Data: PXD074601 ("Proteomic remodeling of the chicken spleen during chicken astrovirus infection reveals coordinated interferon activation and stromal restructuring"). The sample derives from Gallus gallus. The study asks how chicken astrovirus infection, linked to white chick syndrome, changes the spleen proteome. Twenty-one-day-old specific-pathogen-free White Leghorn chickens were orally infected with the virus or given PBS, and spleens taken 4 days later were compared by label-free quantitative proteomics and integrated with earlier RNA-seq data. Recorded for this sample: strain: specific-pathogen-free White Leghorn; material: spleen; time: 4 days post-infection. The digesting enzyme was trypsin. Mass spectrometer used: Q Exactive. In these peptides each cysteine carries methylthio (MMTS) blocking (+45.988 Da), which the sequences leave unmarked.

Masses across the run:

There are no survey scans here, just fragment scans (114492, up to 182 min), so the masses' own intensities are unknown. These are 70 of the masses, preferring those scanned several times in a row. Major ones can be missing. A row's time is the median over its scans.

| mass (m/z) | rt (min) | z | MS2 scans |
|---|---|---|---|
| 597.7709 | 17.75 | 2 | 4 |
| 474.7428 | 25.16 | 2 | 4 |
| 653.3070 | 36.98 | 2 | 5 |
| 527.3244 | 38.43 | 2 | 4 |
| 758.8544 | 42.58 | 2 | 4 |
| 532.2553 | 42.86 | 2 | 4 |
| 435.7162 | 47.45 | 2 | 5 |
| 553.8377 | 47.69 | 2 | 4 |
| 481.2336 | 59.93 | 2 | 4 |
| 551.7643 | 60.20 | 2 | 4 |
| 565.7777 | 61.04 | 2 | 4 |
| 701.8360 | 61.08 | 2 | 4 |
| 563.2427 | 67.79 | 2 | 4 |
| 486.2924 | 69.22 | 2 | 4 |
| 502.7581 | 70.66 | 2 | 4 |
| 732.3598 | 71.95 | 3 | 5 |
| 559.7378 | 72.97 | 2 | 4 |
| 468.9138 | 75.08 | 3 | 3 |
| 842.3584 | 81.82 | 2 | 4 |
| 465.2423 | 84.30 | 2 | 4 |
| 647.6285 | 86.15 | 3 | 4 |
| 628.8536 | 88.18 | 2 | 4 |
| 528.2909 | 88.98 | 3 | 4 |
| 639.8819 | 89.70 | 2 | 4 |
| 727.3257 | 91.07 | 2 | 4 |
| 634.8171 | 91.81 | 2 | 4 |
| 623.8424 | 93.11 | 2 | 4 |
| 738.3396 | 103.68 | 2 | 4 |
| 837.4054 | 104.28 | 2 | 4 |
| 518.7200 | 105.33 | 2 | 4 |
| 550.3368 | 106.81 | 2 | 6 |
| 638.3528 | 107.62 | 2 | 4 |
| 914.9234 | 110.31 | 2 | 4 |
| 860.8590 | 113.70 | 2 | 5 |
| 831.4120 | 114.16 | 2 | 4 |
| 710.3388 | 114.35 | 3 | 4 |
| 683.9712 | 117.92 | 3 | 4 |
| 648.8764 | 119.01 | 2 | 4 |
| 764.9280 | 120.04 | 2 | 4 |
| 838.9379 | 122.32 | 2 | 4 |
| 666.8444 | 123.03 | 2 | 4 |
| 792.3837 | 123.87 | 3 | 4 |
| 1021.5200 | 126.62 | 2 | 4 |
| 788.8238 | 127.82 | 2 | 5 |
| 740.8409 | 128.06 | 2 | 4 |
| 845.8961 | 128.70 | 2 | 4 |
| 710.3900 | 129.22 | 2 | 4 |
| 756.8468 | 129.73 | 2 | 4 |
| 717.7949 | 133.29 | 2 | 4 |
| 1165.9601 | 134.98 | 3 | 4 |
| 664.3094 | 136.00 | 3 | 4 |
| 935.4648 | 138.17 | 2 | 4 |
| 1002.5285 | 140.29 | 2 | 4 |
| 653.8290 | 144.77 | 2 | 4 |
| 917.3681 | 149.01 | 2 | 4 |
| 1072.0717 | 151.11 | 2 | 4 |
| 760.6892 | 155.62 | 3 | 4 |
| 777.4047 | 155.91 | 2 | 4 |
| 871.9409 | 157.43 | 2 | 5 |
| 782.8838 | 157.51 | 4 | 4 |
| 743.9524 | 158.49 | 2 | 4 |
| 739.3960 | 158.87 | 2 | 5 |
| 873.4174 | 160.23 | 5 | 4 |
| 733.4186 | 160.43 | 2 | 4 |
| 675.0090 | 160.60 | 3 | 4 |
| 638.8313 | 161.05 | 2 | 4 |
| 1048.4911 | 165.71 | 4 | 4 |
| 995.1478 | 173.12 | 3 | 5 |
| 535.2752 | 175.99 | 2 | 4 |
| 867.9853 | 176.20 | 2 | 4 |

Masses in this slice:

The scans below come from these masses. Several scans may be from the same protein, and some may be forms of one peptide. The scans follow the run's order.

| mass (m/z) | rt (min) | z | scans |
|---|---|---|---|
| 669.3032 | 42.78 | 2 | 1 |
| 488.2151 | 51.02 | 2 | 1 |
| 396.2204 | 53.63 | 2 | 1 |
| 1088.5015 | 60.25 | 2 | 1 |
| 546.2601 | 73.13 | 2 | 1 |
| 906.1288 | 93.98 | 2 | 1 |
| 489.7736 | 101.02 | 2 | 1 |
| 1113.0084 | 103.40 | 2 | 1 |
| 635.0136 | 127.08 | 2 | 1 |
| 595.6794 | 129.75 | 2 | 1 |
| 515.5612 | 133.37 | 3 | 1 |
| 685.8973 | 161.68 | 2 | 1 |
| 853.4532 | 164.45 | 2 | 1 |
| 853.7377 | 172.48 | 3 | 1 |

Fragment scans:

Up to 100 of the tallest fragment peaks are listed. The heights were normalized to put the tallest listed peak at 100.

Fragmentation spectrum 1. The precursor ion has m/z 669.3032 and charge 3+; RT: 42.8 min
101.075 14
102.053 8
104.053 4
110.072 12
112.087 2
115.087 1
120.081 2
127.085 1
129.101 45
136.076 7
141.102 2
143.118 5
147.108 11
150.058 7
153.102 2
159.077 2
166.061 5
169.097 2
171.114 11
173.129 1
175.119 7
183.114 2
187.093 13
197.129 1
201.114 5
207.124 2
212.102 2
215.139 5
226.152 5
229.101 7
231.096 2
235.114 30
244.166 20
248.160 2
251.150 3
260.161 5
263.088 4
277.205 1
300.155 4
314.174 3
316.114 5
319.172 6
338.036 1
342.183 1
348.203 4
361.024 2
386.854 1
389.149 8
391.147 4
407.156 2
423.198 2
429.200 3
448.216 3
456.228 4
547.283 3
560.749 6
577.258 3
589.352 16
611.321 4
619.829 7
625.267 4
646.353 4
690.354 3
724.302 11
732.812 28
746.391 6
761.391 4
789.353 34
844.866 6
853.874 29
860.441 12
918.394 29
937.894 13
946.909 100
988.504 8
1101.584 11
Ions assigned: 175.119 is y1 +R; 319.172 is y3 +GS; 448.216 is y4 +E; 577.258 is y5 +E; 560.749 is y9^2; 625.267 is y10^2 +E; 732.812 is y12^2 +QS; 789.353 is y13^2 +L; 853.874 is y14^2 +E; 918.394 is y15^2 +E; 946.909 is y16^2 +G; 171.114 is b2 +LG; 300.155 is b3 +E; 429.200 is b4 +E; 724.302 is y12-NH3^2; 844.866 is y14-H2O^2; 937.894 is y16-H2O^2; 153.102 is b2-H2O; 143.118 is a2; 316.114 is internal GEE; 112.087 is immonium R-NH3
Assignment: LGEELQSEREEEEEGSR [99%]
From: MMS19 nucleotide excision repair protein (MMS19, A0A8V0ZLK5)

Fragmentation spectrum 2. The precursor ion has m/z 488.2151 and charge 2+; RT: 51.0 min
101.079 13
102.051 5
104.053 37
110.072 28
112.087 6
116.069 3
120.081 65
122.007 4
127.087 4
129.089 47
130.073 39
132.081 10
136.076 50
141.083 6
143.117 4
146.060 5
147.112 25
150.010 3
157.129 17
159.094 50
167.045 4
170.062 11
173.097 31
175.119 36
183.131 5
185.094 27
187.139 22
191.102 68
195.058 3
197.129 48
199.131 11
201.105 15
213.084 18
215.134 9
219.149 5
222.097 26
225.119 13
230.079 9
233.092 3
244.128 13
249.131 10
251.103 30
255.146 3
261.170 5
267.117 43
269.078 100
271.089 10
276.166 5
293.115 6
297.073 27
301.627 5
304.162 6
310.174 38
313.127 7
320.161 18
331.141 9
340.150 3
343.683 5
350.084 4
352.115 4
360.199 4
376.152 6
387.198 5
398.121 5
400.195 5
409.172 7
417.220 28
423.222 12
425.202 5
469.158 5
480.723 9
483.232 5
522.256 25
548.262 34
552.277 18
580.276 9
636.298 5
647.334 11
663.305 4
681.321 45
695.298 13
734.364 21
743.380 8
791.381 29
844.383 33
Ions assigned: 175.119 is y1 +R; 276.166 is y2 +T; 552.277 is y4 +EF; 681.321 is y5 +E; 844.383 is y6 +Y; 663.305 is y5-H2O; 267.117 is a2; 104.053 is immonium M; 112.087 is immonium R-NH3; 120.081 is immonium F; 136.076 is immonium Y
Assignment: MYEEFTR [95%]
From: Uncharacterized protein (LOC424740, A0A8V1A7W5)

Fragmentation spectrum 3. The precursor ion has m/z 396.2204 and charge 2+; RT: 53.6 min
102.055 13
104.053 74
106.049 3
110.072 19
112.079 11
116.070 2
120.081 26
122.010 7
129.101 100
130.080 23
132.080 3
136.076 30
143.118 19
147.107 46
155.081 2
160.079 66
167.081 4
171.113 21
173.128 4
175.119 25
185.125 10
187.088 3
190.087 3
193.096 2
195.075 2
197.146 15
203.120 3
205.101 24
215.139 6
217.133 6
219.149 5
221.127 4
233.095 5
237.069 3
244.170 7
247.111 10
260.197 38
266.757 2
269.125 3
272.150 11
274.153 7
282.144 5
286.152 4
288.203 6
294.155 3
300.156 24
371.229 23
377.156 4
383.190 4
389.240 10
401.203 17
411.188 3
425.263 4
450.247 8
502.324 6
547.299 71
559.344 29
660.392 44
Ions assigned: 260.197 is y2 +LK; 389.240 is y3 +E; 502.324 is y4 +I; 559.344 is y5 +G; 660.392 is y6 +T; 233.095 is b2 +MT; 129.101 is y1-H2O; 371.229 is y3-H2O; 205.101 is a2; 282.144 is internal GIE-H2O; 300.156 is internal GIE; 401.203 is internal TGIE; 102.055 is immonium E; 104.053 is immonium M
Assignment: MTGIELK [99%]
From: Uncharacterized protein (LOC424740, A0A8V1A7W5)

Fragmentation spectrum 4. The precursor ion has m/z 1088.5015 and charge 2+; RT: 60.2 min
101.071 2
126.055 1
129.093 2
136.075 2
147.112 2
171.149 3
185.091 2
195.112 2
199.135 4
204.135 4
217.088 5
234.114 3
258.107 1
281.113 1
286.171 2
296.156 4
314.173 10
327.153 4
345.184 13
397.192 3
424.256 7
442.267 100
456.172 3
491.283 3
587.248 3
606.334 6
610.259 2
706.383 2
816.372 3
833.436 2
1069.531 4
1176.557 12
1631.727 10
Ions assigned: 147.112 is y1 +K; 204.135 is y2 +G; 491.283 is y5 +STV; 833.436 is y8 +QDV; 1176.557 is y11 +PMD; 1631.727 is y15; 816.372 is y15^2; 171.149 is a2; 101.071 is immonium Q
Assignment: VVSEQPDNEPMDQDVSTVGK at M+2 [90%]
From: DNA helicase (ATRX, A0A8V0YT68)

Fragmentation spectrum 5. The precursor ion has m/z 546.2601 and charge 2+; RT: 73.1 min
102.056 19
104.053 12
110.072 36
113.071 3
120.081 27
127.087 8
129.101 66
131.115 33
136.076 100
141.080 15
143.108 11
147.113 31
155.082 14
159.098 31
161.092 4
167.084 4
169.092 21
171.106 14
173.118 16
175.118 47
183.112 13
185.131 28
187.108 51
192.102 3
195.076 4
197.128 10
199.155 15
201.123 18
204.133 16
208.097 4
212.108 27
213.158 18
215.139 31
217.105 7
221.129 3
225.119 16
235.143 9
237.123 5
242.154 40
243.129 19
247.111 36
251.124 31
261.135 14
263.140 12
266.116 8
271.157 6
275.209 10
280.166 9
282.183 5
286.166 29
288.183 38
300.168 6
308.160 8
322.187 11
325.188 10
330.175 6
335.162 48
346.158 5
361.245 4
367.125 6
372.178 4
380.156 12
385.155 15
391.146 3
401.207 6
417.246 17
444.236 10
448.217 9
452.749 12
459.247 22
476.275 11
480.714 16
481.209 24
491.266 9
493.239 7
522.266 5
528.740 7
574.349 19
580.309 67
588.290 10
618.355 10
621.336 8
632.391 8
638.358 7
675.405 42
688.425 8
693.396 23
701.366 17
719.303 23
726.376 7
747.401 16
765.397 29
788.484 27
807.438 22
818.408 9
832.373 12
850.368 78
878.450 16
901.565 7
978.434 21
Ions assigned: 175.118 is y1 +R; 322.187 is y2 +F; 459.247 is y3 +H; 588.290 is y4 +E; 701.366 is y5 +L; 850.368 is y6 +C; 978.434 is y7 +Q; 242.154 is b2 +IQ; 391.146 is b3 +C; 480.714 is y7-H2O^2; 481.209 is y7-NH3^2; 102.056 is immonium E; 110.072 is immonium H; 120.081 is immonium F
Assignment: IQCLEHFR [99%]
From: Uncharacterized protein (LOC424740, A0A8V1A7W5)
Likely co-fragmented peptide: EGPNIYELR [z=2] - 417.246 is y3; 580.309 is y4; 693.396 is y5; 807.438 is y6

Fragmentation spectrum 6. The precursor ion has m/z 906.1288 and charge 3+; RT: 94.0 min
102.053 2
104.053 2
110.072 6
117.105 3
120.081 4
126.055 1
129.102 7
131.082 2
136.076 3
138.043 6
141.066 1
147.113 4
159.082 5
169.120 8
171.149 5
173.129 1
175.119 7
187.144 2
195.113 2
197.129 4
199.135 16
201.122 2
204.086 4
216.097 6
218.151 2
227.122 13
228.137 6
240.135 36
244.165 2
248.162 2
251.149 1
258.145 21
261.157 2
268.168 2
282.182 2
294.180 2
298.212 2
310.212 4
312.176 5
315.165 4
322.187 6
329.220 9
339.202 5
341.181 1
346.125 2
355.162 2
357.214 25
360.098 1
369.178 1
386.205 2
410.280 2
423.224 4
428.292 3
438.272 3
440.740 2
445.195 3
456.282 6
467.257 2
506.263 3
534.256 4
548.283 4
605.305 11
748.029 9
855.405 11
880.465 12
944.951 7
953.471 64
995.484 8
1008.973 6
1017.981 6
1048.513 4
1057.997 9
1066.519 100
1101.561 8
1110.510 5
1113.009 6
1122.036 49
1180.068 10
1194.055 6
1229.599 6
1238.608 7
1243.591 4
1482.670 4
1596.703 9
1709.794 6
Ions assigned: 175.119 is y1 +R; 322.187 is y2 +F; 548.283 is y4 +PE; 605.305 is y5 +G; 880.465 is y7 +FK; 440.740 is y7^2; 995.484 is y8 +D; 1110.510 is y9 +D; 1238.608 is y10 +K; 1482.670 is y12 +ED; 1596.703 is y13 +N; 1709.794 is y14 +L; 855.405 is y14^2; 953.471 is y16^2 +PV; 1017.981 is y17^2 +E; 1066.519 is y18^2 +P; 1180.068 is y20^2 +VQ; 1229.599 is y21^2 +V; 258.145 is b3 +GTV; 357.214 is b4 +V; 456.282 is b5 +V; 944.951 is y16-NH3^2; 1008.973 is y17-H2O^2; 1057.997 is y18-NH3^2; 1122.036 is y19-NH3^2; 141.066 is b2-H2O; 240.135 is b3-H2O; 339.202 is b4-H2O; 438.272 is b5-H2O; 131.082 is a2; 329.220 is a4; 173.129 is internal TV-CO; 197.129 is internal PV; 201.122 is internal TV; 298.212 is internal VVV; 310.212 is internal PVL; 355.162 is internal QPE; 423.224 is internal PEPV; 102.053 is immonium E; 120.081 is immonium F
Assignment: GTVVVQPEPVLNEDKDDFKGPEFR at M+1 [99%]
From: DNA helicase (ATRX, A0A8V0YT68)

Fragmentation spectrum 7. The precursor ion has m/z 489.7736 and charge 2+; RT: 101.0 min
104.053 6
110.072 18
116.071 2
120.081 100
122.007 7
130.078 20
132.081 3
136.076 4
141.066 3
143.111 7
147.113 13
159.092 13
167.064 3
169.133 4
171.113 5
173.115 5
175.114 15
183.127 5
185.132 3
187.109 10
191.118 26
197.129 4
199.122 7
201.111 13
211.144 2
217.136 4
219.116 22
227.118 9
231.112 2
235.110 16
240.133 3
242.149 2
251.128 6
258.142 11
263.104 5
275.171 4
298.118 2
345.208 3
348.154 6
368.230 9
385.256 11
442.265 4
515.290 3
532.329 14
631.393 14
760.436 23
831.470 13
Ions assigned: 385.256 is y3 +PLR; 532.329 is y4 +F; 631.393 is y5 +V; 760.436 is y6 +E; 831.470 is y7 +A; 219.116 is b2 +FA; 348.154 is b3 +E; 368.230 is y3-NH3; 515.290 is y4-NH3; 191.118 is a2; 211.144 is internal PL; 120.081 is immonium F
Assignment: FAEVFPLR [99%]
From: Transmembrane protein 35B (TMEM35B, A0A8V0YM46)

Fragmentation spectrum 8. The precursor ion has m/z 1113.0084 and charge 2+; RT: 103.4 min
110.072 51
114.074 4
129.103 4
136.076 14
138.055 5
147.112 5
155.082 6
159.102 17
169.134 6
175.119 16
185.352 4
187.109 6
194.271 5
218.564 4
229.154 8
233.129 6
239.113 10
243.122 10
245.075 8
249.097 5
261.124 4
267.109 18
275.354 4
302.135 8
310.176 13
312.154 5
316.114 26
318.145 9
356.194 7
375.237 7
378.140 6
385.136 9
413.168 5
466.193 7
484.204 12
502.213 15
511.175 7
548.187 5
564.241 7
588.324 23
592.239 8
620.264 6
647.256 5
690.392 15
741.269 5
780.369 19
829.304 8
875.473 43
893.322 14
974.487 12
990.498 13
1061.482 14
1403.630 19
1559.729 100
Ions assigned: 175.119 is y1 +R; 375.237 is y3 +SL; 690.392 is y6 +PAF; 875.473 is y9 +GGA; 990.498 is y10 +N(deam); 1559.729 is y15; 780.369 is y15^2; 187.109 is b2 +SV; 302.135 is b3 +D; 502.213 is b5 +EA; 413.168 is b4-H2O; 484.204 is b5-H2O; 233.129 is internal YP-CO; 245.075 is internal DE; 261.124 is internal YP; 312.154 is internal PVD; 316.114 is internal DEA; 136.076 is immonium Y
Assignment: SVDEAYPVDEEN(deam)GGAPAFSLR at M+1 [85%]; something else [15%]
From: Uncharacterized protein (LOC424740, A0A8V1A7W5)

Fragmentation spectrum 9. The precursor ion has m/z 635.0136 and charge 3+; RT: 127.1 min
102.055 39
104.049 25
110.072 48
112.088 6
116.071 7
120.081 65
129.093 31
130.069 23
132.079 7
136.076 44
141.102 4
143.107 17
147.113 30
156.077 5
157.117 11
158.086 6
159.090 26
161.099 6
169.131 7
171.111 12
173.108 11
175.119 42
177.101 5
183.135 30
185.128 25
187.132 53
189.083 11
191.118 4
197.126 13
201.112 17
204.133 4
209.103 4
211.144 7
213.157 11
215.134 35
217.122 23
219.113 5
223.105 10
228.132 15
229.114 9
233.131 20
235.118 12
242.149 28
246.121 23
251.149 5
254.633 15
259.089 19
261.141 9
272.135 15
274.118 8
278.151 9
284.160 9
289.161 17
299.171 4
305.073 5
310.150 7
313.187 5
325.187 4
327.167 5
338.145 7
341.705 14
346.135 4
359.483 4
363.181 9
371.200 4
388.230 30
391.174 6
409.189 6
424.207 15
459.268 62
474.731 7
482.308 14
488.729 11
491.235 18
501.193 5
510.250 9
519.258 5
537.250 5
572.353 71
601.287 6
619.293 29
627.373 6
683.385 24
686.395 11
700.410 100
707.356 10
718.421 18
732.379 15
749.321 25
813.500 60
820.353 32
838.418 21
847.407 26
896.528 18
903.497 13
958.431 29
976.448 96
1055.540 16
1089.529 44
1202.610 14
Ions assigned: 175.119 is y1 +R; 289.161 is y2 +N; 388.230 is y3 +V; 459.268 is y4 +A; 572.353 is y5 +L; 700.410 is y6 +Q; 813.500 is y7 +L; 235.118 is b2 +HP; 363.181 is b4 +AG; 491.235 is b5 +Q; 246.121 is b5^2; 619.293 is b6 +Q; 310.150 is b6^2; 732.379 is b7 +L; 847.407 is b8 +D; 424.207 is b8^2; 976.448 is b9 +E; 488.729 is b9^2; 1089.529 is b10 +I; 1202.610 is b11 +L; 272.135 is y2-NH3; 371.200 is y3-NH3; 683.385 is y6-NH3; 601.287 is b6-H2O; 958.431 is b9-H2O; 185.128 is internal LA; 242.149 is internal QL; 313.187 is internal QLA; 102.055 is immonium E; 110.072 is immonium H; 112.088 is immonium R-NH3
Assignment: HPAGQQLDEILQLAVNR at M+1 [99%]
From: MMS19 nucleotide excision repair protein (MMS19, A0A8V0ZLK5)

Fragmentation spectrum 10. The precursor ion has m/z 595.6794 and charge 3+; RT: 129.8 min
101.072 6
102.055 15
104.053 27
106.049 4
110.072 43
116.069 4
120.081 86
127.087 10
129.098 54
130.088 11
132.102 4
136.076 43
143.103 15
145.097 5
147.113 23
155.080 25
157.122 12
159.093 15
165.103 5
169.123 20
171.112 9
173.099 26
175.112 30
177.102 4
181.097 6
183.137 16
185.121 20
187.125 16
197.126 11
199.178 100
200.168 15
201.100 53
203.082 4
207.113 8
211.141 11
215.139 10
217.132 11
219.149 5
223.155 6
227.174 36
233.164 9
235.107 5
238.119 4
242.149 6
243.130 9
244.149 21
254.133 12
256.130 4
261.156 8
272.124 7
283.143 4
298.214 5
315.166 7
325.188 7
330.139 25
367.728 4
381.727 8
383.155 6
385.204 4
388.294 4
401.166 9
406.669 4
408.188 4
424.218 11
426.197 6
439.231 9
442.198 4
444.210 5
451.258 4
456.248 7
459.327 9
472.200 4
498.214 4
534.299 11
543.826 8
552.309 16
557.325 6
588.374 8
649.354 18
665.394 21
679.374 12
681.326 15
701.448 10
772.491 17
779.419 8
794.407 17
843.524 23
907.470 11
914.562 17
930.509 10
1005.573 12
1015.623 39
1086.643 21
Ions assigned: 147.113 is y1 +K; 261.156 is y2 +N; 424.218 is y3 +Y; 681.326 is y5 +EQ; 794.407 is y6 +L; 907.470 is y7 +L; 215.139 is b2 +LT; 439.231 is b4 +HS; 552.309 is b5 +I; 665.394 is b6 +L; 381.727 is b7^2 +P; 130.088 is y1-NH3; 197.126 is b2-H2O; 534.299 is b5-H2O; 101.072 is immonium Q; 102.055 is immonium E; 110.072 is immonium H; 136.076 is immonium Y
Assignment: LTHSILPLLLEQYNK at M+3 [99%]
From: MMS19 nucleotide excision repair protein (MMS19, A0A8V0ZLK5)
Likely co-fragmented peptide: LLAEEAAATAAAIEALKK [z=3] - 227.174 is b2; 298.214 is b3; 459.327 is y4; 588.374 is y5; 772.491 is y7; 843.524 is y8; 914.562 is y9; 1086.643 is y11

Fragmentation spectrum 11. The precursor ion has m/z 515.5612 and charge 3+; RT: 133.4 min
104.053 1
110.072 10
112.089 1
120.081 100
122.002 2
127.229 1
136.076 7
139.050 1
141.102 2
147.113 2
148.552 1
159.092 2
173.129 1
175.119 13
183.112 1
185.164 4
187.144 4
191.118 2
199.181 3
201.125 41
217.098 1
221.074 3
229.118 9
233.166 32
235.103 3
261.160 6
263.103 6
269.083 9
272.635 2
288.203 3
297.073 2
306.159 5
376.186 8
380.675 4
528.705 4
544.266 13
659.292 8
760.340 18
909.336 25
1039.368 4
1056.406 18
Ions assigned: 175.119 is y1 +R; 306.159 is y2 +M; 544.266 is y4 +TH; 272.635 is y4^2; 659.292 is y5 +D; 760.340 is y6 +T; 380.675 is y6^2; 909.336 is y7 +C; 1056.406 is y8 +F; 528.705 is y8^2; 261.160 is b2 +LF; 376.186 is b3 +D; 233.166 is a2; 201.125 is internal DI-CO; 229.118 is internal DI; 263.103 is internal FD; 297.073 is internal FC; 104.053 is immonium M; 110.072 is immonium H; 120.081 is immonium F
Assignment: LFDIFCTDTHMR [99%]
From: Uncharacterized protein (LOC424740, A0A8V1A7W5)

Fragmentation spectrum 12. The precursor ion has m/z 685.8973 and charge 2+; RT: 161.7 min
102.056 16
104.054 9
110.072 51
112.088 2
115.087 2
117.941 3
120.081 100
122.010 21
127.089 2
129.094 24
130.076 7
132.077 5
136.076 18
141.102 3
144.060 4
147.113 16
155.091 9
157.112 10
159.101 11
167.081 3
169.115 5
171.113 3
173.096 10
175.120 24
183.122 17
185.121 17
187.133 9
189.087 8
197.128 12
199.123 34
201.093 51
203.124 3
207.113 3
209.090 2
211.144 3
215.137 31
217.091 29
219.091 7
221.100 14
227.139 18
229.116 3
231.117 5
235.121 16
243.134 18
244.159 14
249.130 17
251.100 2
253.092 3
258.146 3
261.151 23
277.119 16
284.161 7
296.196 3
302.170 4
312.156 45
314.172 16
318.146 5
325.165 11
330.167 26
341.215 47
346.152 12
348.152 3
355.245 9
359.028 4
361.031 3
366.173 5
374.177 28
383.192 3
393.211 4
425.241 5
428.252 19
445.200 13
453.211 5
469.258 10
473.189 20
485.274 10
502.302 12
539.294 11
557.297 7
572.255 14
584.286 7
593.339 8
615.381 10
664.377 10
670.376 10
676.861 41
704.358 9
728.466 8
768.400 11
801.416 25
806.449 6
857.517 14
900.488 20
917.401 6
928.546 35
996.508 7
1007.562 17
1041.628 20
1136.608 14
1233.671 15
Ions assigned: 147.113 is y1 +K; 261.151 is y2 +N; 502.302 is y4 +QI; 615.381 is y5 +L; 728.466 is y6 +L; 857.517 is y7 +E; 928.546 is y8 +A; 1041.628 is y9 +L; 330.167 is b3 +DTI; 485.274 is y4-NH3; 312.156 is b3-H2O; 425.241 is b4-H2O; 189.087 is a2; 302.170 is a3; 102.056 is immonium E
Assignment: DTILAELLQINK [98%]
From: DNA helicase (ATRX, A0A8V0YT68)

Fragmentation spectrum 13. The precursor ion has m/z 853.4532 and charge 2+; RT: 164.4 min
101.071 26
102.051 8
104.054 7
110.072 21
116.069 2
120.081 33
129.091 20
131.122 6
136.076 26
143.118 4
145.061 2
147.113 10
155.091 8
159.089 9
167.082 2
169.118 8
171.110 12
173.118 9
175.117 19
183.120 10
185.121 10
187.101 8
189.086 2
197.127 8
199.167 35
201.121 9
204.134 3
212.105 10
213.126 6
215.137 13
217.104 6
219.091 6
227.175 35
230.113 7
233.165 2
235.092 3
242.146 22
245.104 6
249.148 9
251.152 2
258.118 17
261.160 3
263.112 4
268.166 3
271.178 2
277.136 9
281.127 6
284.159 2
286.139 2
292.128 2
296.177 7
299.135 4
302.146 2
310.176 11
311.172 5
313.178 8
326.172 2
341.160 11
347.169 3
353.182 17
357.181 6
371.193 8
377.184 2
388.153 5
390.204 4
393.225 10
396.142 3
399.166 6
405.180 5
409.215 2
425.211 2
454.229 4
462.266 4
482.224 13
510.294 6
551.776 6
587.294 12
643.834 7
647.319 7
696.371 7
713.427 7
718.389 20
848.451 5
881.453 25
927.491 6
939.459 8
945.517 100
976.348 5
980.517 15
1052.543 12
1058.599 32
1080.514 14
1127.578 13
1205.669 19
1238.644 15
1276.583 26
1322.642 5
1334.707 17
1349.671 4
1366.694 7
Ions assigned: 175.117 is y1 +R; 462.266 is y4 +SSL; 848.451 is y7 +SLW; 945.517 is y8 +P; 1058.599 is y9 +L; 1205.669 is y10 +F; 1334.707 is y11 +E; 371.193 is b3 +ELQ; 271.178 is y2-NH3; 927.491 is y8-H2O; 353.182 is b3-H2O; 482.224 is b4-H2O; 215.137 is a2; 390.204 is internal EFL; 405.180 is internal QEF; 101.071 is immonium Q; 120.081 is immonium F; 159.089 is immonium W
Assignment: ELQEFLPSLWSSLR at M+1 [99%]
From: MMS19 nucleotide excision repair protein (MMS19, A0A8V0ZLK5)

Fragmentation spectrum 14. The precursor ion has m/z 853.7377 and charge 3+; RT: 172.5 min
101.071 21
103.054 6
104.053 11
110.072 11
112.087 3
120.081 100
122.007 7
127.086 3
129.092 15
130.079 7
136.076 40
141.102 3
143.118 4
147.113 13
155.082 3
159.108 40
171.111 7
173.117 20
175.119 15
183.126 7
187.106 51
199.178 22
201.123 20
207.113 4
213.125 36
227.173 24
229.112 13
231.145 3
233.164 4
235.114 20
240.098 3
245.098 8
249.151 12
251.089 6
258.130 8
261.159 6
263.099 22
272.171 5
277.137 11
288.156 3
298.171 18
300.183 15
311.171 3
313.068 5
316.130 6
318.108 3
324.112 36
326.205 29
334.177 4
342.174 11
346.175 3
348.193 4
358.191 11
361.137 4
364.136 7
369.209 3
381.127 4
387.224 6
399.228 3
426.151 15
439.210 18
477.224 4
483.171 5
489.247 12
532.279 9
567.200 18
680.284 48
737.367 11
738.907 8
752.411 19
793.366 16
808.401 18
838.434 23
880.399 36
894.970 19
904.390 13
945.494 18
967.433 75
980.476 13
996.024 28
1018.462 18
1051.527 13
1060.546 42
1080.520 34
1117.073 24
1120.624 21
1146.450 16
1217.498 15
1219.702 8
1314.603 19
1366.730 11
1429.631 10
Ions assigned: 175.119 is y1 +R; 324.112 is y2 +C; 567.200 is y4 +QD; 680.284 is y5 +L; 793.366 is y6 +I; 880.399 is y7 +S; 967.433 is y8 +S; 1080.520 is y9 +L; 1314.603 is y11 +SF; 1429.631 is y12 +D; 187.106 is b2 +SV; 387.224 is b4 +LS; 904.390 is b9; 369.209 is b4-H2O; 288.156 is internal LSS; 348.193 is internal SFL; 361.137 is internal SSDA; 101.071 is immonium Q; 112.087 is immonium R-NH3; 120.081 is immonium F
Assignment: SVLSSDAEDLLDSFLSSILQDCR [99%]
From: MMS19 nucleotide excision repair protein (MMS19, A0A8V0ZLK5)

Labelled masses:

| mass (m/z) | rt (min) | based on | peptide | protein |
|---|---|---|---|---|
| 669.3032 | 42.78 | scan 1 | LGEELQSEREEEEEGSR | MMS19 |
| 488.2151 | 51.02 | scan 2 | MYEEFTR | Uncharacterized protein (A0A8V1A7W5) |
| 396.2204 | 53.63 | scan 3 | MTGIELK | Uncharacterized protein (A0A8V1A7W5) |
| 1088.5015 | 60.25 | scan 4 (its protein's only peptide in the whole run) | VVSEQPDNEPMDQDVSTVGK at M+2 | ATRX (rests on one peptide) |
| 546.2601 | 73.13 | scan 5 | IQCLEHFR | Uncharacterized protein (A0A8V1A7W5) |
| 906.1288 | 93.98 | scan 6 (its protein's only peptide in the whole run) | GTVVVQPEPVLNEDKDDFKGPEFR at M+1 | ATRX (rests on one peptide) |
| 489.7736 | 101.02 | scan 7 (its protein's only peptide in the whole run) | FAEVFPLR | TMEM35B (rests on one peptide) |
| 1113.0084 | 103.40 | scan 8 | SVDEAYPVDEEN(deam)GGAPAFSLR at M+1 | Uncharacterized protein (A0A8V1A7W5) |
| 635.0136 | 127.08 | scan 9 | HPAGQQLDEILQLAVNR at M+1 | MMS19 |
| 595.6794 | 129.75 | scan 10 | LTHSILPLLLEQYNK at M+3 | MMS19 |
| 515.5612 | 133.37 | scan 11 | LFDIFCTDTHMR | Uncharacterized protein (A0A8V1A7W5) |
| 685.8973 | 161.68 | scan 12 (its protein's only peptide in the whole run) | DTILAELLQINK | ATRX (rests on one peptide) |
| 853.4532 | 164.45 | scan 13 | ELQEFLPSLWSSLR at M+1 | MMS19 |
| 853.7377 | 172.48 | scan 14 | SVLSSDAEDLLDSFLSSILQDCR | MMS19 |

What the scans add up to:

- Scans 1, 9, 10, 13 and 14: 5 peptides of MMS19 nucleotide excision repair protein (MMS19, A0A8V0ZLK5). These scans cover residues 285-298, 327-349, 381-395, 520-536 and 760-776 of its 997 residues.
- Scans 2, 3, 5, 8 and 11: 5 peptides of Uncharacterized protein (LOC424740, A0A8V1A7W5). These scans cover residues 91-97, 124-135, 146-152, 183-190 and 218-238 of its 302 residues.
- Scans 4, 6 and 12: 3 peptides of DNA helicase (ATRX, A0A8V0YT68). These scans cover residues 130-153, 473-492 and 2169-2180 of its 2427 residues.